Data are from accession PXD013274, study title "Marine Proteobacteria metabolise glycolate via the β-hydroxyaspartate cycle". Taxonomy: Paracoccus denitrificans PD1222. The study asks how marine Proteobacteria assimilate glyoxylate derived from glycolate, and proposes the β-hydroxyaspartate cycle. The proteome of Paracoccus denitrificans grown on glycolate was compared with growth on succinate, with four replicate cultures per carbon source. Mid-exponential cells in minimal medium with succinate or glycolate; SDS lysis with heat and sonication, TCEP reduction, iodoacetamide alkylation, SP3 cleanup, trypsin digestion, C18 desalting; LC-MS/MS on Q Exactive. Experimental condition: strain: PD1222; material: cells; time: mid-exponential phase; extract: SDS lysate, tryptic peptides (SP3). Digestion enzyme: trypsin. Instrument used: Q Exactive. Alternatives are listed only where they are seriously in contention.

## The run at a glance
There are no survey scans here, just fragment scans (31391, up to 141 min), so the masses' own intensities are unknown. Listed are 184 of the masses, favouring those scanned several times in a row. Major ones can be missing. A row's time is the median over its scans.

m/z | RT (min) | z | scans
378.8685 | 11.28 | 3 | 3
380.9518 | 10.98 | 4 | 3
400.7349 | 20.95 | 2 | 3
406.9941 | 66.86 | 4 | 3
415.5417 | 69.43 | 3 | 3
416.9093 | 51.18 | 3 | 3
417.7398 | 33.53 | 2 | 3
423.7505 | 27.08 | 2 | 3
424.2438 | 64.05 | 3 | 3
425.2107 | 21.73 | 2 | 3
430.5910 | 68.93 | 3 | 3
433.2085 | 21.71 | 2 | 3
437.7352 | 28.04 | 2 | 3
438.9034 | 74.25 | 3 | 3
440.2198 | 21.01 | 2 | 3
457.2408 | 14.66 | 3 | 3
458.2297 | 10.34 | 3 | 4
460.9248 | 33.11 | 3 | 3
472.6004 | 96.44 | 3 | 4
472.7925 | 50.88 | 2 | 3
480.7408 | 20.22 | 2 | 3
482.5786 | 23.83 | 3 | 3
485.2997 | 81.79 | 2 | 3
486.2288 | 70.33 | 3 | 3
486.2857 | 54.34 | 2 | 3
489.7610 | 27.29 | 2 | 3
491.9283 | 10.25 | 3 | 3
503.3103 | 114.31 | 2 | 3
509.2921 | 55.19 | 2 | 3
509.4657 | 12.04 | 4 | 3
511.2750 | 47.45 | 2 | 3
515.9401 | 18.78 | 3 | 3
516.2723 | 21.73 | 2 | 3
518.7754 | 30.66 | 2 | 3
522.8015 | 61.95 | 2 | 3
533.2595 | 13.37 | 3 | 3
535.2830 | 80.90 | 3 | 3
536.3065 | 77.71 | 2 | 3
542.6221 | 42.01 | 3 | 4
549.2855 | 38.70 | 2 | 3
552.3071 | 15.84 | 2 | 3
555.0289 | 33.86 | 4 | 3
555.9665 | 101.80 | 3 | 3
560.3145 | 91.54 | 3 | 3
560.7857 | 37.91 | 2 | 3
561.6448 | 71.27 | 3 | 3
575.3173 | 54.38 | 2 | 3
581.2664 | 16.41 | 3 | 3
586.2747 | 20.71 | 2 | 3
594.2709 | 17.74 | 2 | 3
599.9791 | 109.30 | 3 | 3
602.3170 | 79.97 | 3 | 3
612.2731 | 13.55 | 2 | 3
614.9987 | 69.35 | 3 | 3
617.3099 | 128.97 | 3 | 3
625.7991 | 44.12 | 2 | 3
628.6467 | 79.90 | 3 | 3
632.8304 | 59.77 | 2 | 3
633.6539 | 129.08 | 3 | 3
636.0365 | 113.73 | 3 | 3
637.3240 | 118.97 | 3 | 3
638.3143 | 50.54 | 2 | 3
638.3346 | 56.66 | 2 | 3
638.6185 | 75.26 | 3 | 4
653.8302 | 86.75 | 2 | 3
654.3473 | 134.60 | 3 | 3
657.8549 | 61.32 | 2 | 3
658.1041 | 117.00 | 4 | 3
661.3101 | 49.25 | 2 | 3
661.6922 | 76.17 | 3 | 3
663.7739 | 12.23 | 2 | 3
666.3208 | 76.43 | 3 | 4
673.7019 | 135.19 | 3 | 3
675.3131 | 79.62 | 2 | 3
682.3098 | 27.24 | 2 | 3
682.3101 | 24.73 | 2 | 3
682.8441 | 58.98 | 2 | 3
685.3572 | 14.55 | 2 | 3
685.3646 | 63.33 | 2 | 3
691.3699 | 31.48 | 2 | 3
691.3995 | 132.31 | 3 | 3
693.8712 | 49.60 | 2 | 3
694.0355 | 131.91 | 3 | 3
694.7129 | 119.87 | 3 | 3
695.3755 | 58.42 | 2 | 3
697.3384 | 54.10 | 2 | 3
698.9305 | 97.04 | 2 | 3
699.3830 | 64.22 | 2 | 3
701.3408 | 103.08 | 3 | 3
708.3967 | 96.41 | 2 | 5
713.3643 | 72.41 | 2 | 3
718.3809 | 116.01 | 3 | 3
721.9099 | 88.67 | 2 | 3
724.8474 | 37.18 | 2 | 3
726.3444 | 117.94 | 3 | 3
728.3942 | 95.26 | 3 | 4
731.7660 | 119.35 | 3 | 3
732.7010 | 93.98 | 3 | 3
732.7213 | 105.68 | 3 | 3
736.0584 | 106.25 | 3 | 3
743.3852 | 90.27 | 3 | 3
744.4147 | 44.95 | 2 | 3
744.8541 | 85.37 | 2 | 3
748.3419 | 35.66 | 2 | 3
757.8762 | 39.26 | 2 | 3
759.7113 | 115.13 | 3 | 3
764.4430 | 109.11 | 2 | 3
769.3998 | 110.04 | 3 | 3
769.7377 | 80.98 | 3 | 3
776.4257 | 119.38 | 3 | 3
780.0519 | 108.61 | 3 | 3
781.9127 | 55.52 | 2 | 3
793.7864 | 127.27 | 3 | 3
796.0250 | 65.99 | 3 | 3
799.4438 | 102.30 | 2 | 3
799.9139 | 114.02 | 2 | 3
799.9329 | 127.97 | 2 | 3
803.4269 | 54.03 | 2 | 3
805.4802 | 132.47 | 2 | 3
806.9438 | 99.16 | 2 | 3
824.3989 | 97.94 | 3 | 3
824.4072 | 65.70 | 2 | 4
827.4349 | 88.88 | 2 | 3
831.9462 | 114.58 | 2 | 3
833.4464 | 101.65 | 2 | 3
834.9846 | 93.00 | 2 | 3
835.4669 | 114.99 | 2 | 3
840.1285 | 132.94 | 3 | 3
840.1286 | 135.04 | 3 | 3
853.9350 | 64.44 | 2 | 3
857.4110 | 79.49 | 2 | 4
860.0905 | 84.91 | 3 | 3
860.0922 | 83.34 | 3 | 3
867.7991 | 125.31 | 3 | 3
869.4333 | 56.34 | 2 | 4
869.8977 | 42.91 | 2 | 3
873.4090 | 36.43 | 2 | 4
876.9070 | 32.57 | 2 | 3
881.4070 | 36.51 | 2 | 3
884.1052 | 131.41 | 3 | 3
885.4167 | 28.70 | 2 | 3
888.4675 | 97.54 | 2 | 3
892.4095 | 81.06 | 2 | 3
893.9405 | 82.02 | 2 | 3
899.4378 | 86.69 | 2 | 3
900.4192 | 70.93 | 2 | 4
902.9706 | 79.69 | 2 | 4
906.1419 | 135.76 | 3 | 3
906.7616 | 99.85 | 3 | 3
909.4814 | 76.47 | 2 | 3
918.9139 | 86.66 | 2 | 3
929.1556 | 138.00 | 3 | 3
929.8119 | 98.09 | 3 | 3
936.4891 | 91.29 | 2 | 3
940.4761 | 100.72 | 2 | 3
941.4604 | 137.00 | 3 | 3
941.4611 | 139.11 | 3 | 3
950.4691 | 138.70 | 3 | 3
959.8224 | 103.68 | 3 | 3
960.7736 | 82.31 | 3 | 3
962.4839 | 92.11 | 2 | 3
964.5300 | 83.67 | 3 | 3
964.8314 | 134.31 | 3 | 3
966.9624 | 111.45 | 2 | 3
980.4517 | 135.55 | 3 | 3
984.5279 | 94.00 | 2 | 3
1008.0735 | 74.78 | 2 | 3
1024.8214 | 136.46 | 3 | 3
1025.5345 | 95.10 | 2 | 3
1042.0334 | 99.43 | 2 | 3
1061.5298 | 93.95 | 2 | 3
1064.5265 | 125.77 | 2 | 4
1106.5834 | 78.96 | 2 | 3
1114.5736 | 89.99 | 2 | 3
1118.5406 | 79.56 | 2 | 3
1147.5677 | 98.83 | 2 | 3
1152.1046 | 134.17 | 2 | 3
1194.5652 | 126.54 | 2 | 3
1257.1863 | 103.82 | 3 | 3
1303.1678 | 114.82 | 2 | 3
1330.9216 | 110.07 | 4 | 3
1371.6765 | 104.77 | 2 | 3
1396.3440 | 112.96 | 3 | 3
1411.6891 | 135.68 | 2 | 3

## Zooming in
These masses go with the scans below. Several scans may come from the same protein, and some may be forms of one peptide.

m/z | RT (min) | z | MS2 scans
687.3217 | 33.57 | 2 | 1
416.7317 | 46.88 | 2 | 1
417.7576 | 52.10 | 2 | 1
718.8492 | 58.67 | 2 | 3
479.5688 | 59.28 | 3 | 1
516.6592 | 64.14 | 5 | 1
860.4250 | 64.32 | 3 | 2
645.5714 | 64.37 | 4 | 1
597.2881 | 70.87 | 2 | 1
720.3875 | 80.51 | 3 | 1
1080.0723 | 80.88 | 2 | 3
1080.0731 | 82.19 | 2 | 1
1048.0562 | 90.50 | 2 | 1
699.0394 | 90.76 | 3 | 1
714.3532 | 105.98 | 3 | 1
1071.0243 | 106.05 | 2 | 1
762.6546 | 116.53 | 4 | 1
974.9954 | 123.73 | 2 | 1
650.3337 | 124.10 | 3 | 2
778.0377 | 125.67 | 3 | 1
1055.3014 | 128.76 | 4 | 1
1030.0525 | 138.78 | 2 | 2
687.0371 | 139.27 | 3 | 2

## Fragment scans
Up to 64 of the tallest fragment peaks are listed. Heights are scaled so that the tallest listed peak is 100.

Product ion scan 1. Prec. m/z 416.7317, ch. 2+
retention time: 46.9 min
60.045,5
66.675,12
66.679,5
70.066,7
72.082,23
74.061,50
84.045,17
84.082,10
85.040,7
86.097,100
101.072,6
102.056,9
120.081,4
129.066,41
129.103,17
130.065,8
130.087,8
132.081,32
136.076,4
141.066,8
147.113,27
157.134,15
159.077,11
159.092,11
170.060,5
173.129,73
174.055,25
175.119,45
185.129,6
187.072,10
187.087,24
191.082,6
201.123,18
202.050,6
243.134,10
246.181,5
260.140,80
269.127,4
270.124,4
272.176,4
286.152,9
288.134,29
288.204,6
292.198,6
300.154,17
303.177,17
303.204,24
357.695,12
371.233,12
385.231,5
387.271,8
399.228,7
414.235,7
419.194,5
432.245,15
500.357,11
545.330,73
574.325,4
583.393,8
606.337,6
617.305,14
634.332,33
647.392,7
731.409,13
Hits:
- TWLEGVK [99%]
Assignments: 147.11 -> y1+ | 246.18 -> y2+ | 303.20 -> y3+ | 432.25 -> y4+ | 545.33 -> y5+ | 731.41 -> y6+ | 288.13 -> b2+ | 129.10 -> y1-H2O+ | 130.09 -> y1-NH3+ | 414.24 -> y4-H2O+ | 357.70 -> y6-NH3++ | 270.12 -> b2-H2O+ | 74.06 -> a1+ | 260.14 -> a2+ | 159.08 -> internal-EG-CO | 187.07 -> internal-EG | 243.13 -> internal-LE | 300.15 -> internal-LEG | 72.08 -> immonium V | 84.05 -> immonium E-H2O | 84.08 -> immonium K-NH3 | 86.10 -> immonium L/I | 102.06 -> immonium E | 159.09 -> immonium W

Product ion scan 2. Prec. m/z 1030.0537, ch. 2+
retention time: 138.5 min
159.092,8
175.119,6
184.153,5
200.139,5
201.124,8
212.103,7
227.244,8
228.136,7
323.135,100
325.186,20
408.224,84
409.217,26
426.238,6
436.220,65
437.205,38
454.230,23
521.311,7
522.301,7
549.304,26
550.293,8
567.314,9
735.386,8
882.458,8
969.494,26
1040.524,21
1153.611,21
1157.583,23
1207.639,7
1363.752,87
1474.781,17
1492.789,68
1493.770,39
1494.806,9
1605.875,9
Hits:
- EPNLIEPLLASFTETTGVK [90%]
Assignments: 735.39 -> y7+ | 882.46 -> y8+ | 969.49 -> y9+ | 1040.52 -> y10+ | 1153.61 -> y11+ | 1363.75 -> y13+ | 1492.79 -> y14+ | 1605.88 -> y15+ | 454.23 -> b4+ | 567.31 -> b5+ | 1474.78 -> y14-H2O+ | 323.14 -> b3-H2O+ | 436.22 -> b4-H2O+ | 437.21 -> b4-NH3+ | 549.30 -> b5-H2O+ | 550.29 -> b5-NH3+ | 426.24 -> a4+ | 200.14 -> internal-NL-CO | 212.10 -> internal-PN | 228.14 -> internal-NL | 325.19 -> internal-PNL

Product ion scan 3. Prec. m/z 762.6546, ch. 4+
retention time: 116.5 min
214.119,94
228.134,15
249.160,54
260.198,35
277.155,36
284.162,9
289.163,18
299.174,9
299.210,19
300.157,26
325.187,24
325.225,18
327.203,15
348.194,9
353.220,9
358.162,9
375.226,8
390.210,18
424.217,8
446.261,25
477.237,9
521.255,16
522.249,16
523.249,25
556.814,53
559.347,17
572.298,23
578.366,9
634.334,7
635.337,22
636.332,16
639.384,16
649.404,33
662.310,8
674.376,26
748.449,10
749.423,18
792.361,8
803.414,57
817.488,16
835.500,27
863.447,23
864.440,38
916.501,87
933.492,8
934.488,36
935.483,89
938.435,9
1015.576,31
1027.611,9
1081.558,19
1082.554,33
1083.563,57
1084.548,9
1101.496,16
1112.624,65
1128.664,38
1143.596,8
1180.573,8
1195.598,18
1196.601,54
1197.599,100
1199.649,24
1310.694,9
Hits:
- IYAEANFEYPVKPGVAVSPVIEDIADLK [99%]
Assignments: 260.20 -> y2+ | 375.23 -> y3+ | 446.26 -> y4+ | 559.35 -> y5+ | 674.38 -> y6+ | 803.41 -> y7+ | 916.50 -> y8+ | 1015.58 -> y9+ | 1112.62 -> y10+ | 556.81 -> y10++ | 1199.65 -> y11+ | 277.16 -> b2+ | 348.19 -> b3+ | 477.24 -> b4+ | 662.31 -> b6+ | 938.44 -> b8+ | 1101.50 -> b9+ | 792.36 -> b7-NH3+ | 249.16 -> a2+ | 228.13 -> internal-GVA | 284.16 -> internal-VSP | 300.16 -> internal-DIA | 325.19 -> internal-PGVA | 325.23 -> internal-PVK | 327.20 -> internal-GVAV | 358.16 -> internal-IED | 578.37 -> internal-PVKPGV

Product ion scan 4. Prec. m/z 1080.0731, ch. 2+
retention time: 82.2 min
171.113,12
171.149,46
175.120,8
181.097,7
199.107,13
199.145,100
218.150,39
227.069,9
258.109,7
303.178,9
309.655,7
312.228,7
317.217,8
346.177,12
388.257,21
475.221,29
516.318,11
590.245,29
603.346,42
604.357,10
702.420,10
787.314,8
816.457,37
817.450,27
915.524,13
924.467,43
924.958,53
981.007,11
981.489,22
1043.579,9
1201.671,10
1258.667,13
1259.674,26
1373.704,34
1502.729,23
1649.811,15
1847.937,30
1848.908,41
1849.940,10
Hits:
- VVLPTFEDGGTQVNVSGAAVAK [99%]
Assignments: 218.15 -> y2+ | 317.22 -> y3+ | 388.26 -> y4+ | 516.32 -> y6+ | 603.35 -> y7+ | 702.42 -> y8+ | 816.46 -> y9+ | 915.52 -> y10+ | 1043.58 -> y11+ | 1201.67 -> y13+ | 1258.67 -> y14+ | 1373.70 -> y15+ | 1502.73 -> y16+ | 1649.81 -> y17+ | 1847.94 -> y19+ | 924.47 -> y19++ | 981.01 -> y20++ | 199.15 -> b2+ | 312.23 -> b3+ | 171.15 -> a2+ | 171.11 -> internal-AV | 181.10 -> internal-PT-H2O | 199.11 -> internal-PT | 346.18 -> internal-PTF | 475.22 -> internal-PTFE | 590.25 -> internal-PTFED

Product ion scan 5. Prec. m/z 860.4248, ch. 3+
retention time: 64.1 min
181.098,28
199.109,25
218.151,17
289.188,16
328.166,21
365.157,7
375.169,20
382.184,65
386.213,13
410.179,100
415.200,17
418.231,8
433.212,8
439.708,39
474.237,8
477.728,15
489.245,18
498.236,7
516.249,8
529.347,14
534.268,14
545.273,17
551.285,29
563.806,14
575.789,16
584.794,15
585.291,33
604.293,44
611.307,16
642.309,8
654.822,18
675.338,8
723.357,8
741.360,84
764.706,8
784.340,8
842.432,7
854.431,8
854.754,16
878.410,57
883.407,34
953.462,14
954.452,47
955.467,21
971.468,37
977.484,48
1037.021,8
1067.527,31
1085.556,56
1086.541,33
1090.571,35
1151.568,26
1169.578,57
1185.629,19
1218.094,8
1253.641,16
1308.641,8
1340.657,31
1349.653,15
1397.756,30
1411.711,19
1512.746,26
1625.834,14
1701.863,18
Hits:
- SGQHPYNVALTASYIVHHGEEAAK [99%]
Assignments: 218.15 -> y2+ | 289.19 -> y3+ | 418.23 -> y4+ | 604.29 -> y6+ | 741.36 -> y7+ | 878.41 -> y8+ | 439.71 -> y8++ | 977.48 -> y9+ | 489.25 -> y9++ | 1090.57 -> y10+ | 1253.64 -> y11+ | 1340.66 -> y12+ | 1411.71 -> y13+ | 1512.75 -> y14+ | 1625.83 -> y15+ | 1037.02 -> y19++ | 1085.56 -> y20++ | 1218.09 -> y22++ | 410.18 -> b4+ | 784.34 -> b7+ | 883.41 -> b8+ | 954.45 -> b9+ | 477.73 -> b9++ | 1067.53 -> b10+ | 534.27 -> b10++ | 584.79 -> b11++ | 1701.86 -> b16+ | 1151.57 -> b11-NH3+ | 575.79 -> b11-H2O++ | 611.31 -> b12-H2O++ | 1308.64 -> b13-H2O+ | 654.82 -> b13-H2O++ | 842.43 -> b16-H2O++ | 382.18 -> a4+ | 854.43 -> p-H2O+++ | 854.75 -> p-NH3+++ | 375.17 -> internal-PYN | 474.24 -> internal-PYNV | 545.27 -> internal-PYNVA

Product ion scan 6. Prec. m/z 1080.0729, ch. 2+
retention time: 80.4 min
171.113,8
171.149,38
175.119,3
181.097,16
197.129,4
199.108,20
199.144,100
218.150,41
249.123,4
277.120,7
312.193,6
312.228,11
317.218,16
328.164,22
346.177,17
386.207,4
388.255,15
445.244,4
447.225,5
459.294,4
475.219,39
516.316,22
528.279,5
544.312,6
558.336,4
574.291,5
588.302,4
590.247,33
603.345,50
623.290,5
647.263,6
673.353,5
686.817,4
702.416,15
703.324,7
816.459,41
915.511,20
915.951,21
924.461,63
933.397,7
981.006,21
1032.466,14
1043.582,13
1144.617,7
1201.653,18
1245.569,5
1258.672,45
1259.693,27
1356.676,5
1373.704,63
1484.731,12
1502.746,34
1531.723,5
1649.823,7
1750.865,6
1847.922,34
The same precursor as scan 4, but 2 min earlier. Shared peaks include that scan's y13+, y14+, y15+, y16+, y17+, y19+, y19++ and y20++.
Hits:
- VVLPTFEDGGTQVNVSGAAVAK [99%]
Assignments: 218.15 -> y2+ | 317.22 -> y3+ | 388.26 -> y4+ | 459.29 -> y5+ | 516.32 -> y6+ | 603.35 -> y7+ | 702.42 -> y8+ | 816.46 -> y9+ | 1043.58 -> y11+ | 1201.65 -> y13+ | 1258.67 -> y14+ | 1373.70 -> y15+ | 1502.75 -> y16+ | 1649.82 -> y17+ | 1750.87 -> y18+ | 1847.92 -> y19+ | 924.46 -> y19++ | 981.01 -> y20++ | 199.14 -> b2+ | 312.23 -> b3+ | 1356.68 -> y15-NH3+ | 1484.73 -> y16-H2O+ | 915.95 -> y19-NH3++ | 171.15 -> a2+ | 171.11 -> internal-AV | 181.10 -> internal-PT-H2O | 199.11 -> internal-PT | 249.12 -> internal-TF | 277.12 -> internal-FE | 312.19 -> internal-LPT | 328.16 -> internal-PTF-H2O | 346.18 -> internal-PTF | 386.21 -> internal-GTQV | 475.22 -> internal-PTFE | 590.25 -> internal-PTFED | 647.26 -> internal-PTFEDG

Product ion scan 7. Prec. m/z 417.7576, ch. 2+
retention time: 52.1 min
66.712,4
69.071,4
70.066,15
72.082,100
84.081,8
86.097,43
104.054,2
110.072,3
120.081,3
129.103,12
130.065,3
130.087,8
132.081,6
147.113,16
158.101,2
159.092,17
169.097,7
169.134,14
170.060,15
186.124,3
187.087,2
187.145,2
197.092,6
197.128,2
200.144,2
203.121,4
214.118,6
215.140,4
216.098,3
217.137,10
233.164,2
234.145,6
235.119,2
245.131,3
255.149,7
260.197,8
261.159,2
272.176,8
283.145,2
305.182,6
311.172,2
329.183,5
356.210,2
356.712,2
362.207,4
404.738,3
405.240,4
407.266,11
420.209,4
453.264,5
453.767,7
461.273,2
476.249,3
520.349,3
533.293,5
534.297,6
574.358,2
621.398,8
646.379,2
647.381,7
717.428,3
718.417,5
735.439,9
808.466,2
Hits:
- VNTIFLK [99%]
Assignments: 147.11 -> y1+ | 260.20 -> y2+ | 407.27 -> y3+ | 520.35 -> y4+ | 621.40 -> y5+ | 735.44 -> y6+ | 214.12 -> b2+ | 129.10 -> y1-H2O+ | 130.09 -> y1-NH3+ | 717.43 -> y6-H2O+ | 718.42 -> y6-NH3+ | 197.09 -> b2-NH3+ | 186.12 -> a2+ | 187.15 -> internal-TI-CO | 197.13 -> internal-TI-H2O | 215.14 -> internal-TI | 216.10 -> internal-NT | 233.16 -> internal-IF-CO | 261.16 -> internal-IF | 311.17 -> internal-NTI-H2O | 329.18 -> internal-NTI | 362.21 -> internal-TIF | 476.25 -> internal-NTIF | 72.08 -> immonium V | 84.08 -> immonium K-NH3 | 86.10 -> immonium L/I | 120.08 -> immonium F
Probably mixed in: WLIDASK (2+, m/z 416.73): 234.15 -> y2+ | 305.18 -> y3+ | 420.21 -> y4+ | 533.29 -> y5+ | 646.38 -> y6+

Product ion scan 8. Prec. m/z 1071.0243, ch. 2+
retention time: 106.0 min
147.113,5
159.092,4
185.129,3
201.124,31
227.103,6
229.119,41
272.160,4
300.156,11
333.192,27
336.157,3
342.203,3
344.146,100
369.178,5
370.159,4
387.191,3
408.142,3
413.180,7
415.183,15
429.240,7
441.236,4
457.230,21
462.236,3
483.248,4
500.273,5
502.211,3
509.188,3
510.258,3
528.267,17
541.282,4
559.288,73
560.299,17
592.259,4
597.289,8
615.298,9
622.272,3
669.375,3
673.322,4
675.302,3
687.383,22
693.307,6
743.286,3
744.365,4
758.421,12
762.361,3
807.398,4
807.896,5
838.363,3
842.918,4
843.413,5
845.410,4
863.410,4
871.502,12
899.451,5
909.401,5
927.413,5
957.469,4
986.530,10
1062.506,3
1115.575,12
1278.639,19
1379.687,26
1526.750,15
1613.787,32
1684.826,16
Hits:
- DLDLASFTYEDLAKPEWK [99%]
Assignments: 147.11 -> y1+ | 333.19 -> y2+ | 462.24 -> y3+ | 559.29 -> y4+ | 687.38 -> y5+ | 758.42 -> y6+ | 871.50 -> y7+ | 986.53 -> y8+ | 1115.58 -> y9+ | 1278.64 -> y10+ | 1379.69 -> y11+ | 1526.75 -> y12+ | 1613.79 -> y13+ | 807.40 -> y13++ | 1684.83 -> y14+ | 842.92 -> y14++ | 899.45 -> y15++ | 229.12 -> b2+ | 344.15 -> b3+ | 457.23 -> b4+ | 528.27 -> b5+ | 615.30 -> b6+ | 762.36 -> b7+ | 863.41 -> b8+ | 541.28 -> y4-H2O+ | 669.38 -> y5-H2O+ | 510.26 -> b5-H2O+ | 597.29 -> b6-H2O+ | 845.41 -> b8-H2O+ | 201.12 -> a2+ | 500.27 -> a5+ | 1062.51 -> p-NH3++ | 185.13 -> internal-LA | 227.10 -> internal-PE | 272.16 -> internal-LAS | 300.16 -> internal-DLA | 336.16 -> internal-SFT | 342.20 -> internal-LDL | 387.19 -> internal-DLAS | 408.14 -> internal-YED | 413.18 -> internal-PEW | 509.19 -> internal-TYED | 159.09 -> immonium W | 807.90 -> y13++ isotope | 843.41 -> y14++ isotope

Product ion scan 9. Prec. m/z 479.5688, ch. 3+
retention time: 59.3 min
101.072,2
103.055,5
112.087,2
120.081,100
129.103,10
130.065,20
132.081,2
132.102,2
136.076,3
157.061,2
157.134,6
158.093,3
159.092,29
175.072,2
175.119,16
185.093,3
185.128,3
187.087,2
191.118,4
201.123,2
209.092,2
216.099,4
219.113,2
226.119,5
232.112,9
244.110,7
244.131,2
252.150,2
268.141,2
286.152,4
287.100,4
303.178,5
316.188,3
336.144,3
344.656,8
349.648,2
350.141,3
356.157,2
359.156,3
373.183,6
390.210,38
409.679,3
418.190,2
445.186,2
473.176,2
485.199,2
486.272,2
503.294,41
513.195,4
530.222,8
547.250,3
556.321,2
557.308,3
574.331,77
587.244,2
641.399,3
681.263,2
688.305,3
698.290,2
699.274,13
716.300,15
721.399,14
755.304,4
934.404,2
Hits:
- DKDGNWFALSQR [98%]
Assignments: 175.12 -> y1+ | 303.18 -> y2+ | 390.21 -> y3+ | 503.29 -> y4+ | 252.15 -> y4++ | 574.33 -> y5+ | 721.40 -> y6+ | 244.13 -> b2+ | 359.16 -> b3+ | 530.22 -> b5+ | 716.30 -> b6+ | 934.40 -> b8+ | 158.09 -> y1-NH3+ | 286.15 -> y2-NH3+ | 373.18 -> y3-NH3+ | 486.27 -> y4-NH3+ | 556.32 -> y5-H2O+ | 557.31 -> y5-NH3+ | 226.12 -> b2-H2O+ | 513.20 -> b5-NH3+ | 698.29 -> b6-H2O+ | 699.27 -> b6-NH3+ | 349.65 -> b6-H2O++ | 350.14 -> b6-NH3++ | 688.31 -> a6+ | 157.13 -> internal-AL-CO | 185.13 -> internal-AL | 191.12 -> internal-FA-CO | 201.12 -> internal-LS | 216.10 -> internal-SQ | 219.11 -> internal-FA | 287.10 -> internal-DGN | 473.18 -> internal-DGNW | 101.07 -> immonium Q | 112.09 -> immonium R-NH3 | 120.08 -> immonium F | 159.09 -> immonium W

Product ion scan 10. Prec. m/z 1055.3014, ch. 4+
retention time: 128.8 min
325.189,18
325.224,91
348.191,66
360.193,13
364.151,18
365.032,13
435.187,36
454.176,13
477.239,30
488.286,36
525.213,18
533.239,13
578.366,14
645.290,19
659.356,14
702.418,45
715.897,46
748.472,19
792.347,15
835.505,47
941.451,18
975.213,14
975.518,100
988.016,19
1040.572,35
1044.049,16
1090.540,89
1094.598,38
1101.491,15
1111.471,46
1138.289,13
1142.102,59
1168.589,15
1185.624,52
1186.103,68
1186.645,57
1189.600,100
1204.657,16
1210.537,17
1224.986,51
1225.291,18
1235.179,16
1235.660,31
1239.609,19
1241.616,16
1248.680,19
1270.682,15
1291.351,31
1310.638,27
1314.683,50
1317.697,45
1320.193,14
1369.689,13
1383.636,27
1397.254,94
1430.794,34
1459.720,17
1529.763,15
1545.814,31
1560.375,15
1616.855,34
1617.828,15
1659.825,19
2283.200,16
Relative to scan 3, this peptide measures about 1170.59 Da heavier. Shared peaks include that scan's b3+, b4+ and b9+. Shifted by that mass, divided by the ion's charge: scan 3's y2+ to 1430.79 (y13+ here), y3+ to 1545.81 (y14+ here), y4+ to 1616.86 (y15+ here), y10+ to 2283.20 (y21+ here), y10++ to 1142.10 (y21++ here).
Hits:
- IYAEANFEYPVKPGVAVSPVIEDIADLKVDGTDLTEIAR [99%]
Assignments: 488.29 -> y4+ | 702.42 -> y6+ | 975.52 -> y9+ | 1090.54 -> y10+ | 1189.60 -> y11+ | 1317.70 -> y12+ | 659.36 -> y12++ | 1430.79 -> y13+ | 715.90 -> y13++ | 1545.81 -> y14+ | 1616.86 -> y15+ | 1044.05 -> y19++ | 2283.20 -> y21+ | 1142.10 -> y21++ | 1185.62 -> y22++ | 1235.18 -> y23++ | 1270.68 -> y24++ | 1320.19 -> y25++ | 1397.25 -> y27++ | 1314.68 -> y37+++ | 348.19 -> b3+ | 477.24 -> b4+ | 1101.49 -> b9+ | 645.29 -> b6-NH3+ | 792.35 -> b7-NH3+ | 325.19 -> internal-PGVA | 325.22 -> internal-PVK | 360.19 -> internal-YPV | 364.15 -> internal-YAE | 435.19 -> internal-YAEA | 578.37 -> internal-PVKPGV

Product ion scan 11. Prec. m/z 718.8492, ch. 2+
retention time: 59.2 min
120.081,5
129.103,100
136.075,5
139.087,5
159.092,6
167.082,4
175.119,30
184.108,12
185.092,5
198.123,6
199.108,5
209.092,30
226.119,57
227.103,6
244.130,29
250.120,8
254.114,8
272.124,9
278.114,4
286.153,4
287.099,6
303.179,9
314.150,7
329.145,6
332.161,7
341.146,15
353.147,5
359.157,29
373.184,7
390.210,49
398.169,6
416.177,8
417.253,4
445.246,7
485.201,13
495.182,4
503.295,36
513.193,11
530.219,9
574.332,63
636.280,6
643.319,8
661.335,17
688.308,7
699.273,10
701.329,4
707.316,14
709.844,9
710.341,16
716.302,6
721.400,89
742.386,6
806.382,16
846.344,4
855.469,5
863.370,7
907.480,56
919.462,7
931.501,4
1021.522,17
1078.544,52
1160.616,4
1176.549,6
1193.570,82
The same neutral mass as scan 9, in a different charge state and at about the same time. The peaks in common include that scan's b5+, b6+, y1+, y2+, y3+, y4+, y5+ and y6+.
Hits:
- DKDGNWFALSQR [99%]
Assignments: 175.12 -> y1+ | 303.18 -> y2+ | 390.21 -> y3+ | 503.30 -> y4+ | 574.33 -> y5+ | 721.40 -> y6+ | 907.48 -> y7+ | 1021.52 -> y8+ | 1078.54 -> y9+ | 1193.57 -> y10+ | 661.34 -> y11++ | 244.13 -> b2+ | 359.16 -> b3+ | 416.18 -> b4+ | 530.22 -> b5+ | 716.30 -> b6+ | 863.37 -> b7+ | 286.15 -> y2-NH3+ | 373.18 -> y3-NH3+ | 1176.55 -> y10-NH3+ | 226.12 -> b2-H2O+ | 227.10 -> b2-NH3+ | 341.15 -> b3-H2O+ | 398.17 -> b4-H2O+ | 513.19 -> b5-NH3+ | 699.27 -> b6-NH3+ | 846.34 -> b7-NH3+ | 688.31 -> a6+ | 709.84 -> p-H2O++ | 710.34 -> p-NH3++ | 287.10 -> internal-DGN | 120.08 -> immonium F | 159.09 -> immonium W
Probably mixed in: ADPSFIVAAEM[+15.9949]NR (2+, m/z 718.85): 636.28 -> y5+ | 707.32 -> y6+ | 806.38 -> y7+ | 919.46 -> y8+

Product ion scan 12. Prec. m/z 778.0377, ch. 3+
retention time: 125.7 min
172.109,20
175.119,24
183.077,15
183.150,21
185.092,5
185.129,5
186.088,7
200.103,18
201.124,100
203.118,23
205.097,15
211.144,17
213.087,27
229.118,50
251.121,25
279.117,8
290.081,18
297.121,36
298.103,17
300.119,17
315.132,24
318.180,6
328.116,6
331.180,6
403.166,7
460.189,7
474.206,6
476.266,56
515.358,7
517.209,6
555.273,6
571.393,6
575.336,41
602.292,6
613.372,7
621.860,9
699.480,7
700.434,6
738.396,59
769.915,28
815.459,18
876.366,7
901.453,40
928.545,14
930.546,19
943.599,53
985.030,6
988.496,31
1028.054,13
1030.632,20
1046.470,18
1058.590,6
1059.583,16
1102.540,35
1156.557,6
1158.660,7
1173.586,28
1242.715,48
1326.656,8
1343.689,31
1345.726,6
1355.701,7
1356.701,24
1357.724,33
Hits:
- DIMGGIC[+57.0215]EIGIANSYYVGLMR [90%]
Assignments: 175.12 -> y1+ | 476.27 -> y4+ | 575.34 -> y5+ | 738.40 -> y6+ | 901.45 -> y7+ | 988.50 -> y8+ | 1102.54 -> y9+ | 1173.59 -> y10+ | 1343.69 -> y12+ | 229.12 -> b2+ | 474.21 -> b5+ | 876.37 -> b8+ | 1046.47 -> b10+ | 1156.56 -> y10-NH3+ | 1326.66 -> y12-NH3+ | 201.12 -> a2+ | 185.13 -> internal-IA | 186.09 -> internal-AN | 290.08 -> internal-C[+57.0215]E | 403.17 -> internal-IC[+57.0215]E | 460.19 -> internal-GIC[+57.0215]E
Probably mixed in: QADPDSPFAILAALK (2+, m/z 778.92): 200.10 -> b2+ | 315.13 -> b3+ | 515.36 -> y5+ | 699.48 -> y7+ | 943.60 -> y9+ | 1030.63 -> y10+ | 1242.72 -> y12+

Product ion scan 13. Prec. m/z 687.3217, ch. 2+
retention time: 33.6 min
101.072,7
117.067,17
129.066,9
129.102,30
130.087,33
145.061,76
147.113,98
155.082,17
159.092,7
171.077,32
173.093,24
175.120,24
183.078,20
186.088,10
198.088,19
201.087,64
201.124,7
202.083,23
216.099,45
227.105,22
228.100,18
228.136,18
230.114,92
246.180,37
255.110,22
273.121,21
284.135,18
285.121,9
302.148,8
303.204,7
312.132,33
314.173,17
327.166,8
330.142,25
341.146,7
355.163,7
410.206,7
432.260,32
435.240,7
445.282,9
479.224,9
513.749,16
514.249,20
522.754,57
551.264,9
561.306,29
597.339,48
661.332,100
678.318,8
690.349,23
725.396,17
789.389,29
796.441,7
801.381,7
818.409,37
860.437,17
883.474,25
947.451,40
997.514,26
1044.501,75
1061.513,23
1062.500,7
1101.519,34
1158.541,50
Hits:
- SGAGGPEQEEWVK [99%]
Assignments: 147.11 -> y1+ | 246.18 -> y2+ | 432.26 -> y3+ | 561.31 -> y4+ | 690.35 -> y5+ | 818.41 -> y6+ | 947.45 -> y7+ | 1044.50 -> y8+ | 522.75 -> y8++ | 1101.52 -> y9+ | 551.26 -> y9++ | 1158.54 -> y10+ | 145.06 -> b2+ | 216.10 -> b3+ | 273.12 -> b4+ | 330.14 -> b5+ | 129.10 -> y1-H2O+ | 130.09 -> y1-NH3+ | 801.38 -> y6-NH3+ | 513.75 -> y8-H2O++ | 514.25 -> y8-NH3++ | 198.09 -> b3-H2O+ | 255.11 -> b4-H2O+ | 312.13 -> b5-H2O+ | 117.07 -> a2+ | 302.15 -> a5+ | 678.32 -> p-H2O++ | 129.07 -> internal-GA | 155.08 -> internal-GP | 186.09 -> internal-GAG | 227.11 -> internal-PE | 341.15 -> internal-GGPE | 355.16 -> internal-PEQ | 101.07 -> immonium Q | 159.09 -> immonium W
Probably mixed in: EALNSAQPELM[+15.9949]R (2+, m/z 687.84): 175.12 -> y1+ | 201.09 -> b2+ | 314.17 -> b3+ | 435.24 -> y3+ | 661.33 -> y5+ | 789.39 -> y6+ | 860.44 -> y7+ | 1061.51 -> y9+

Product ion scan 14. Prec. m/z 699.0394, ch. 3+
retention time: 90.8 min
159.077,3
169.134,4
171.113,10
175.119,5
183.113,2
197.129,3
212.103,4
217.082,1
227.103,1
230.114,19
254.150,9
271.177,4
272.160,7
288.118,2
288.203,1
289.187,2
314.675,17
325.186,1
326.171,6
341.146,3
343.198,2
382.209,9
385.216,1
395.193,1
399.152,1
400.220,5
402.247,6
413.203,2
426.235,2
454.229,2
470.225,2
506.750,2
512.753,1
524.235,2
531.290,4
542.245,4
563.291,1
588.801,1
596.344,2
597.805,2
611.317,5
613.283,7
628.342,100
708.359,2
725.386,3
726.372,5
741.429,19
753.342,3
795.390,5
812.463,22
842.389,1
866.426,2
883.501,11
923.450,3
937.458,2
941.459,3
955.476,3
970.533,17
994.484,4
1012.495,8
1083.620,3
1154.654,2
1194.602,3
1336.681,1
Hits:
- GLTQPVESEALSAAIPENLR [99%]
Assignments: 175.12 -> y1+ | 288.20 -> y2+ | 402.25 -> y3+ | 531.29 -> y4+ | 628.34 -> y5+ | 314.68 -> y5++ | 741.43 -> y6+ | 812.46 -> y7+ | 883.50 -> y8+ | 970.53 -> y9+ | 1083.62 -> y10+ | 1154.65 -> y11+ | 171.11 -> b2+ | 272.16 -> b3+ | 400.22 -> b4+ | 596.34 -> b6+ | 725.39 -> b7+ | 941.46 -> b9+ | 1012.50 -> b10+ | 271.18 -> y2-NH3+ | 385.22 -> y3-NH3+ | 611.32 -> y5-NH3+ | 254.15 -> b3-H2O+ | 382.21 -> b4-H2O+ | 708.36 -> b7-NH3+ | 795.39 -> b8-NH3+ | 923.45 -> b9-H2O+ | 994.48 -> b10-H2O+ | 1194.60 -> b12-H2O+ | 1336.68 -> b14-H2O+ | 159.08 -> internal-SA | 169.13 -> internal-PV-CO | 197.13 -> internal-PV | 212.10 -> internal-TQ-H2O | 217.08 -> internal-ES | 227.10 -> internal-PE | 230.11 -> internal-TQ | 288.12 -> internal-SEA | 325.19 -> internal-QPV | 326.17 -> internal-PVE | 341.15 -> internal-PEN | 343.20 -> internal-LTQ | 413.20 -> internal-PVES | 426.24 -> internal-TQPV | 454.23 -> internal-QPVE | 542.25 -> internal-PVESE | 613.28 -> internal-PVESEA

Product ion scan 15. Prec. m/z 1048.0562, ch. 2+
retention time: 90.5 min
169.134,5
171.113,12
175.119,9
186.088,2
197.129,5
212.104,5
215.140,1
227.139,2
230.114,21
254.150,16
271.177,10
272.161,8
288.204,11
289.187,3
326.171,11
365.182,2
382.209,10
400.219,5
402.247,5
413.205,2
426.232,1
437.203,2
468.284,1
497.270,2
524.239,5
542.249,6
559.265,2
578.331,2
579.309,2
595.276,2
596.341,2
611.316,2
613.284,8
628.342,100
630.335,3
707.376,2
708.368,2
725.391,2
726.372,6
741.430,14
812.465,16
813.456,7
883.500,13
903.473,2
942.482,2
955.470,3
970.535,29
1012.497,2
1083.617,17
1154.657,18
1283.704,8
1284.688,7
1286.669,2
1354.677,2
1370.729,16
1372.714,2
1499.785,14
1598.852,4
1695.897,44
The same neutral mass as scan 14, at another charge and at about the same time. Recurring here: that scan's y3+, y5+, y6+, y7+, y8+, y9+, y10+ and y11+.
Hits:
- GLTQPVESEALSAAIPENLR [99%]
Assignments: 175.12 -> y1+ | 288.20 -> y2+ | 402.25 -> y3+ | 628.34 -> y5+ | 741.43 -> y6+ | 812.47 -> y7+ | 883.50 -> y8+ | 970.54 -> y9+ | 1083.62 -> y10+ | 1154.66 -> y11+ | 1283.70 -> y12+ | 1370.73 -> y13+ | 1499.79 -> y14+ | 1598.85 -> y15+ | 1695.90 -> y16+ | 171.11 -> b2+ | 272.16 -> b3+ | 400.22 -> b4+ | 497.27 -> b5+ | 596.34 -> b6+ | 725.39 -> b7+ | 1012.50 -> b10+ | 1354.68 -> b14+ | 271.18 -> y2-NH3+ | 611.32 -> y5-NH3+ | 903.47 -> y17-H2O++ | 254.15 -> b3-H2O+ | 382.21 -> b4-H2O+ | 578.33 -> b6-H2O+ | 579.31 -> b6-NH3+ | 707.38 -> b7-H2O+ | 169.13 -> internal-PV-CO | 197.13 -> internal-PV | 212.10 -> internal-TQ-H2O | 215.14 -> internal-LT | 230.11 -> internal-TQ | 326.17 -> internal-PVE | 413.21 -> internal-PVES | 542.25 -> internal-PVESE | 613.28 -> internal-PVESEA

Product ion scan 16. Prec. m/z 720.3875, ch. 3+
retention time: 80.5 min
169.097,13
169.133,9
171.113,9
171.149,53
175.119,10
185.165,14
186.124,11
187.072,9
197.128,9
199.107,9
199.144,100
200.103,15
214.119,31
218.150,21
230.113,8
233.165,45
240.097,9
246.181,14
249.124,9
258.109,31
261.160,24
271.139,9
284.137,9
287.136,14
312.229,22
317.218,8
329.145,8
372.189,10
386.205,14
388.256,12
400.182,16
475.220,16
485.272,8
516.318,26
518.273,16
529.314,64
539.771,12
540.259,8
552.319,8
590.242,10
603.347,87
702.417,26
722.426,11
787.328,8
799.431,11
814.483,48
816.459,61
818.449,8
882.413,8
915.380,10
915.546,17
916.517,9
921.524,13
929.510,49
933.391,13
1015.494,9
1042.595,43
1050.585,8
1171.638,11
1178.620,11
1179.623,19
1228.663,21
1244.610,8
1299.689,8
Same neutral mass as scan 4, in a different charge state, but 2 min earlier. Shared peaks include that scan's b3+, y2+, y3+, y4+, y6+, y7+, y8+ and y9+.
Hits:
- VVLPTFEDGGTQVNVSGAAVAK [90%]
Assignments: 218.15 -> y2+ | 317.22 -> y3+ | 388.26 -> y4+ | 516.32 -> y6+ | 603.35 -> y7+ | 702.42 -> y8+ | 816.46 -> y9+ | 199.14 -> b2+ | 312.23 -> b3+ | 1244.61 -> b12+ | 799.43 -> y9-NH3+ | 171.15 -> a2+ | 200.10 -> internal-GAA | 287.14 -> internal-GTQ | 386.21 -> internal-GTQV | 475.22 -> internal-PTFE

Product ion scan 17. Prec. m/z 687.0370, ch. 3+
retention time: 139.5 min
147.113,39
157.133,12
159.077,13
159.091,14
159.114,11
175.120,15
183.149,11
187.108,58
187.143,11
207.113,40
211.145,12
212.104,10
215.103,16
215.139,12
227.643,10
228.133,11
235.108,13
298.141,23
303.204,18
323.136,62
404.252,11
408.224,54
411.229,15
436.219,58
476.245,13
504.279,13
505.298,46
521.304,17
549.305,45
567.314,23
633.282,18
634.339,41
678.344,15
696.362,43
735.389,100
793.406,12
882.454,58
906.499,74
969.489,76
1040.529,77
Same neutral mass as scan 2, in a different charge state. Shared peaks include scan 2's b5+, y7+, y8+, y9+ and y10+.
Hits:
- EPNLIEPLLASFTETTGVK [99%]
Assignments: 147.11 -> y1+ | 303.20 -> y3+ | 404.25 -> y4+ | 505.30 -> y5+ | 634.34 -> y6+ | 735.39 -> y7+ | 882.45 -> y8+ | 969.49 -> y9+ | 1040.53 -> y10+ | 567.31 -> b5+ | 696.36 -> b6+ | 793.41 -> b7+ | 906.50 -> b8+ | 476.25 -> y9-H2O++ | 323.14 -> b3-H2O+ | 436.22 -> b4-H2O+ | 549.31 -> b5-H2O+ | 678.34 -> b6-H2O+ | 159.08 -> internal-AS | 183.15 -> internal-PL-CO | 207.11 -> internal-SF-CO | 211.15 -> internal-PL | 212.10 -> internal-PN | 228.13 -> internal-NL | 235.11 -> internal-SF

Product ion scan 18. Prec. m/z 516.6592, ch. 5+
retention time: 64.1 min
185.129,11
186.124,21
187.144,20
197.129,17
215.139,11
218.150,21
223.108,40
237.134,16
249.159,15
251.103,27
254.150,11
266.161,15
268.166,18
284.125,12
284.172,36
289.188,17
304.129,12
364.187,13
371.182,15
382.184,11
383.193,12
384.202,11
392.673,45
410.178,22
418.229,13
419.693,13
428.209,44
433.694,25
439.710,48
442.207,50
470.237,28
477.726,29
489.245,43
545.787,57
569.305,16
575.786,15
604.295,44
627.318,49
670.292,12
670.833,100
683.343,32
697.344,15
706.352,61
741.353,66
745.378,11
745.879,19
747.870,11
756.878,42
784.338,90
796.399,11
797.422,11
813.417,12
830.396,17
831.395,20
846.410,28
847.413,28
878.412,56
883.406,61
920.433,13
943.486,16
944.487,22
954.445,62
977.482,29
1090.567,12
The same neutral mass as scan 5, in a different charge state and at about the same time. Shared peaks include that scan's y4+, y6+, y7+, y8+, y8++, y9+, y9++ and y10+.
Hits:
- SGQHPYNVALTASYIVHHGEEAAK [99%]
Assignments: 218.15 -> y2+ | 289.19 -> y3+ | 418.23 -> y4+ | 604.30 -> y6+ | 741.35 -> y7+ | 371.18 -> y7++ | 878.41 -> y8+ | 439.71 -> y8++ | 977.48 -> y9+ | 489.25 -> y9++ | 1090.57 -> y10+ | 545.79 -> y10++ | 627.32 -> y11++ | 670.83 -> y12++ | 706.35 -> y13++ | 756.88 -> y14++ | 813.42 -> y15++ | 410.18 -> b4+ | 670.29 -> b6+ | 784.34 -> b7+ | 392.67 -> b7++ | 883.41 -> b8+ | 442.21 -> b8++ | 954.45 -> b9+ | 477.73 -> b9++ | 697.34 -> y13-H2O++ | 747.87 -> y14-H2O++ | 433.69 -> b8-NH3++ | 575.79 -> b11-H2O++ | 382.18 -> a4+ | 185.13 -> internal-AL | 187.14 -> internal-LT-CO | 197.13 -> internal-LT-H2O | 215.14 -> internal-LT | 223.11 -> internal-SY-CO | 237.13 -> internal-VH | 251.10 -> internal-SY | 364.19 -> internal-SYI

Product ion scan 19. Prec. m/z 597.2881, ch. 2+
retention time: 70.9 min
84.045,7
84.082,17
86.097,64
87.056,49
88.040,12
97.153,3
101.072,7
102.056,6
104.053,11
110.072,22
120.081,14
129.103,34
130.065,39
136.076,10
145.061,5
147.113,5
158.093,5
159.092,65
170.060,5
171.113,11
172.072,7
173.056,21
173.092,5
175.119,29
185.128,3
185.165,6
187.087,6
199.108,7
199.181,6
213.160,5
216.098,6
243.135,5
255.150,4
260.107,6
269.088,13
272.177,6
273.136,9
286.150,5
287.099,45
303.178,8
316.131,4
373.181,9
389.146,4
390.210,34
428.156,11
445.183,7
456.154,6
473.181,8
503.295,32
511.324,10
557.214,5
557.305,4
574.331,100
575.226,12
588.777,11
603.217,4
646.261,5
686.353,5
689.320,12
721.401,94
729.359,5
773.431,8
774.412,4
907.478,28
Compared with scan 11, the neutral mass is about 243.12 Da lighter. Shared peaks include that scan's y1+, y2+, y3+, y4+, y5+, y6+ and y7+. Moved by the same mass: that scan's b4+ to 173.06 (b2+ here), b5+ to 287.10 (b3+ here), b6+ to 473.18 (b4+ here).
Hits:
- DGNWFALSQR [99%]
Assignments: 175.12 -> y1+ | 303.18 -> y2+ | 390.21 -> y3+ | 503.30 -> y4+ | 574.33 -> y5+ | 721.40 -> y6+ | 907.48 -> y7+ | 173.06 -> b2+ | 287.10 -> b3+ | 473.18 -> b4+ | 158.09 -> y1-NH3+ | 286.15 -> y2-NH3+ | 373.18 -> y3-NH3+ | 557.31 -> y5-NH3+ | 269.09 -> b3-H2O+ | 456.15 -> b4-NH3+ | 603.22 -> b5-NH3+ | 88.04 -> a1+ | 145.06 -> a2+ | 445.18 -> a4+ | 588.78 -> p-NH3++ | 172.07 -> internal-GN | 185.13 -> internal-AL | 216.10 -> internal-SQ | 84.05 -> immonium Q-NH3 | 86.10 -> immonium L/I | 87.06 -> immonium N | 101.07 -> immonium Q | 120.08 -> immonium F | 159.09 -> immonium W

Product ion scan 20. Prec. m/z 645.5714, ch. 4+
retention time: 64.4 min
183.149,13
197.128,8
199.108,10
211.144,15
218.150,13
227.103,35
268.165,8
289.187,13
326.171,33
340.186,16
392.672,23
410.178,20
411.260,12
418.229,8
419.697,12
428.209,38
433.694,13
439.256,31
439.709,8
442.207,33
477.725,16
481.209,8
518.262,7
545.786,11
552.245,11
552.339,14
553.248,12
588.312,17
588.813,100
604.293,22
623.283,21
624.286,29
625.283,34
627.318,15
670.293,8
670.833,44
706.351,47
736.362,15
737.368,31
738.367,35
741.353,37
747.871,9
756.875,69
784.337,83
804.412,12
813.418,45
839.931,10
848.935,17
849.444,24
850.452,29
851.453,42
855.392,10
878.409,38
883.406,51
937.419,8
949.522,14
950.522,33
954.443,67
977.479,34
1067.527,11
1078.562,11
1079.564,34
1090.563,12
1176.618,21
Same neutral mass as scan 18, in a different charge state and at about the same time. Shared peaks include scan 18's y9+, y10+, y10++, y11++, y12++, y13++, y14++ and y15++.
Hits:
- SGQHPYNVALTASYIVHHGEEAAK [99%]
Assignments: 218.15 -> y2+ | 289.19 -> y3+ | 418.23 -> y4+ | 604.29 -> y6+ | 741.35 -> y7+ | 878.41 -> y8+ | 439.71 -> y8++ | 977.48 -> y9+ | 1090.56 -> y10+ | 545.79 -> y10++ | 627.32 -> y11++ | 670.83 -> y12++ | 706.35 -> y13++ | 756.88 -> y14++ | 813.42 -> y15++ | 848.94 -> y16++ | 410.18 -> b4+ | 670.29 -> b6+ | 784.34 -> b7+ | 392.67 -> b7++ | 883.41 -> b8+ | 442.21 -> b8++ | 954.44 -> b9+ | 477.73 -> b9++ | 1067.53 -> b10+ | 747.87 -> y14-H2O++ | 804.41 -> y15-H2O++ | 839.93 -> y16-H2O++ | 433.69 -> b8-NH3++ | 937.42 -> b9-NH3+ | 849.44 -> y16++ isotope

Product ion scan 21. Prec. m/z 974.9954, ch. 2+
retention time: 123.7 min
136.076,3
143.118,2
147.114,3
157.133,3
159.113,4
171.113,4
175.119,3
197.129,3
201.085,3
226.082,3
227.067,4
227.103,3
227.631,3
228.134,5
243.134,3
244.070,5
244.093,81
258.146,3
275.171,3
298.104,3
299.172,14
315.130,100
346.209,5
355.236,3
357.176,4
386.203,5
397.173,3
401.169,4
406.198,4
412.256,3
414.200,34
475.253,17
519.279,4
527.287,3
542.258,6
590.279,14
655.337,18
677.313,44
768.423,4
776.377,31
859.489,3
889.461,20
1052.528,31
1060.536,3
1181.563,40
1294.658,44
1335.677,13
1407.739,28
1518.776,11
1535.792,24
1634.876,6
Hits:
- DQAVQLLEYLVSDEAQK [99%]
Assignments: 147.11 -> y1+ | 275.17 -> y2+ | 346.21 -> y3+ | 475.25 -> y4+ | 590.28 -> y5+ | 677.31 -> y6+ | 776.38 -> y7+ | 889.46 -> y8+ | 1052.53 -> y9+ | 1181.56 -> y10+ | 1294.66 -> y11+ | 1407.74 -> y12+ | 1535.79 -> y13+ | 1634.88 -> y14+ | 244.09 -> b2+ | 315.13 -> b3+ | 414.20 -> b4+ | 542.26 -> b5+ | 655.34 -> b6+ | 768.42 -> b7+ | 1060.54 -> b9+ | 258.15 -> y2-NH3+ | 1518.78 -> y13-NH3+ | 226.08 -> b2-H2O+ | 227.07 -> b2-NH3+ | 298.10 -> b3-NH3+ | 397.17 -> b4-NH3+ | 386.20 -> a4+ | 143.12 -> internal-AV-CO | 171.11 -> internal-AV | 201.09 -> internal-EA | 228.13 -> internal-VQ | 243.13 -> internal-LE | 299.17 -> internal-QAV | 355.24 -> internal-QLL | 406.20 -> internal-LEY | 412.26 -> internal-AVQL | 519.28 -> internal-LLEY | 136.08 -> immonium Y

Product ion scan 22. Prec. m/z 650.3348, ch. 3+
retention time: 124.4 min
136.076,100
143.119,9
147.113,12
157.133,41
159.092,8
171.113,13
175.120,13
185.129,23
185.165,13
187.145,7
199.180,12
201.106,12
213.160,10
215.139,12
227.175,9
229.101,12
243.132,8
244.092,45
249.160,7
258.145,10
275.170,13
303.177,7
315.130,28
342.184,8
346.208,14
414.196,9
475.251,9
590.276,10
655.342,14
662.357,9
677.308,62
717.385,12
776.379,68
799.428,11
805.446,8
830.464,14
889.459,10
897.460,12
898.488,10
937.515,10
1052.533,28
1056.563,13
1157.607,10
The same neutral mass as scan 21, in a different charge state. The peaks in common include scan 21's y2+, y3+, y4+, y5+, y6+, y7+, y8+ and y9+.
Hits:
- DQAVQLLEYLVSDEAQK [99%]
Assignments: 147.11 -> y1+ | 275.17 -> y2+ | 346.21 -> y3+ | 475.25 -> y4+ | 590.28 -> y5+ | 677.31 -> y6+ | 776.38 -> y7+ | 889.46 -> y8+ | 1052.53 -> y9+ | 244.09 -> b2+ | 315.13 -> b3+ | 414.20 -> b4+ | 655.34 -> b6+ | 897.46 -> b8+ | 258.15 -> y2-NH3+ | 143.12 -> internal-AV-CO | 171.11 -> internal-AV | 185.17 -> internal-LV-CO | 199.18 -> internal-LL-CO | 213.16 -> internal-LV | 215.14 -> internal-LE-CO | 227.18 -> internal-LL | 243.13 -> internal-LE | 136.08 -> immonium Y

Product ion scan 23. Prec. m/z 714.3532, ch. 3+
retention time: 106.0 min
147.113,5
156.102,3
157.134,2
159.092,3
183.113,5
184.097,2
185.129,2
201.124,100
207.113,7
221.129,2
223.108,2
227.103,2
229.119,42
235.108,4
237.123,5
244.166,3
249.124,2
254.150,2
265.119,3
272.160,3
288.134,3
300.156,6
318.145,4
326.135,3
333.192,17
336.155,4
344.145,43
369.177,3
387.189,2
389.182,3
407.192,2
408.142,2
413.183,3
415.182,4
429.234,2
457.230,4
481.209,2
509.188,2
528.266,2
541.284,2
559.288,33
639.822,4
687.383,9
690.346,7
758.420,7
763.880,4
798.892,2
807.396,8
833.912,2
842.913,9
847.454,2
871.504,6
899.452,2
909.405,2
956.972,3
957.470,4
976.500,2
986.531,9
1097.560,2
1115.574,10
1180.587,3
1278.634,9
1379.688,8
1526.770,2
Same neutral mass as scan 8, at another charge and at about the same time. Shared peaks include scan 8's y7+, y8+, y9+, y10+, y11+, y13++, y14++ and y15++.
Hits:
- DLDLASFTYEDLAKPEWK [99%]
Assignments: 147.11 -> y1+ | 333.19 -> y2+ | 559.29 -> y4+ | 687.38 -> y5+ | 758.42 -> y6+ | 871.50 -> y7+ | 986.53 -> y8+ | 1115.57 -> y9+ | 1278.63 -> y10+ | 639.82 -> y10++ | 1379.69 -> y11+ | 690.35 -> y11++ | 763.88 -> y12++ | 807.40 -> y13++ | 842.91 -> y14++ | 899.45 -> y15++ | 956.97 -> y16++ | 229.12 -> b2+ | 344.15 -> b3+ | 457.23 -> b4+ | 528.27 -> b5+ | 223.11 -> y3-NH3++ | 1097.56 -> y9-H2O+ | 833.91 -> y14-H2O++ | 326.14 -> b3-H2O+ | 201.12 -> a2+ | 429.23 -> a4+ | 157.13 -> internal-LA-CO | 185.13 -> internal-LA | 207.11 -> internal-SF-CO | 221.13 -> internal-FT-CO | 227.10 -> internal-PE | 235.11 -> internal-SF | 237.12 -> internal-TY-CO | 249.12 -> internal-FT | 254.15 -> internal-LAS-H2O | 265.12 -> internal-TY | 272.16 -> internal-LAS | 300.16 -> internal-DLA | 318.15 -> internal-SFT-H2O | 336.16 -> internal-SFT | 387.19 -> internal-DLAS | 407.19 -> internal-ASFT | 408.14 -> internal-YED | 413.18 -> internal-PEW | 509.19 -> internal-TYED | 159.09 -> immonium W | 957.47 -> y16++ isotope

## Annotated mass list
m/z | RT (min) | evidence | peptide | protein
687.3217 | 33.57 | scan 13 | SGAGGPEQEEWVK | Extracellular solute-binding protein, family 1 (A1BAG7)
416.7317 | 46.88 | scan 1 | TWLEGVK | Extracellular solute-binding protein, family 1 (A1BAG7)
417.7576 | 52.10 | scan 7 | VNTIFLK | Extracellular solute-binding protein, family 1 (A1BAG7)
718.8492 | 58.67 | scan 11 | DKDGNWFALSQR | Extracellular solute-binding protein, family 1 (A1BAG7)
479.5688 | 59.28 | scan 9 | DKDGNWFALSQR | Extracellular solute-binding protein, family 1 (A1BAG7)
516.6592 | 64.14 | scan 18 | SGQHPYNVALTASYIVHHGEEAAK | Extracellular solute-binding protein, family 1 (A1BAG7)
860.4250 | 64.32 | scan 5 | SGQHPYNVALTASYIVHHGEEAAK | Extracellular solute-binding protein, family 1 (A1BAG7)
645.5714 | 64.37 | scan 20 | SGQHPYNVALTASYIVHHGEEAAK | Extracellular solute-binding protein, family 1 (A1BAG7)
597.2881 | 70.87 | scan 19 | DGNWFALSQR | Extracellular solute-binding protein, family 1 (A1BAG7)
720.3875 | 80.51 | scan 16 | VVLPTFEDGGTQVNVSGAAVAK | Extracellular solute-binding protein, family 1 (A1BAG7)
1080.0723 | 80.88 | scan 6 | VVLPTFEDGGTQVNVSGAAVAK | Extracellular solute-binding protein, family 1 (A1BAG7)
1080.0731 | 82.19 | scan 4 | VVLPTFEDGGTQVNVSGAAVAK | Extracellular solute-binding protein, family 1 (A1BAG7)
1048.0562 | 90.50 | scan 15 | GLTQPVESEALSAAIPENLR | Extracellular solute-binding protein, family 1 (A1BAG7)
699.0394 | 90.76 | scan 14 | GLTQPVESEALSAAIPENLR | Extracellular solute-binding protein, family 1 (A1BAG7)
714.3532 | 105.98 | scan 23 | DLDLASFTYEDLAKPEWK | Extracellular solute-binding protein, family 1 (A1BAG7)
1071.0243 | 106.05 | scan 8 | DLDLASFTYEDLAKPEWK | Extracellular solute-binding protein, family 1 (A1BAG7)
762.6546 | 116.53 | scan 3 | IYAEANFEYPVKPGVAVSPVIEDIADLK | Extracellular solute-binding protein, family 1 (A1BAG7)
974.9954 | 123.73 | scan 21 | DQAVQLLEYLVSDEAQK | Extracellular solute-binding protein, family 1 (A1BAG7)
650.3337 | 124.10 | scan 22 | DQAVQLLEYLVSDEAQK | Extracellular solute-binding protein, family 1 (A1BAG7)
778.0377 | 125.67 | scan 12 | DIMGGIC[+57.0215]EIGIANSYYVGLMR | Extracellular solute-binding protein, family 1 (A1BAG7)
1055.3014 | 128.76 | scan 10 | IYAEANFEYPVKPGVAVSPVIEDIADLKVDGTDLTEIAR | Extracellular solute-binding protein, family 1 (A1BAG7)
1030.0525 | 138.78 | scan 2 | EPNLIEPLLASFTETTGVK | Extracellular solute-binding protein, family 1 (A1BAG7)
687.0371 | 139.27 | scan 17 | EPNLIEPLLASFTETTGVK | Extracellular solute-binding protein, family 1 (A1BAG7)

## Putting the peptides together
- Scans 1, 2, 3, 4, 5, 6, 7, 8, 9, 10, 11, 12, 13, 14, 15, 16, 17, 18, 19, 20, 21, 22 and 23: 14 peptides of Extracellular solute-binding protein, family 1 (Pden_4447, A1BAG7). These scans cover residues 32-57, 91-122, 131-148, 155-185, 202-235, 239-260 and 266-321 of its 337 residues.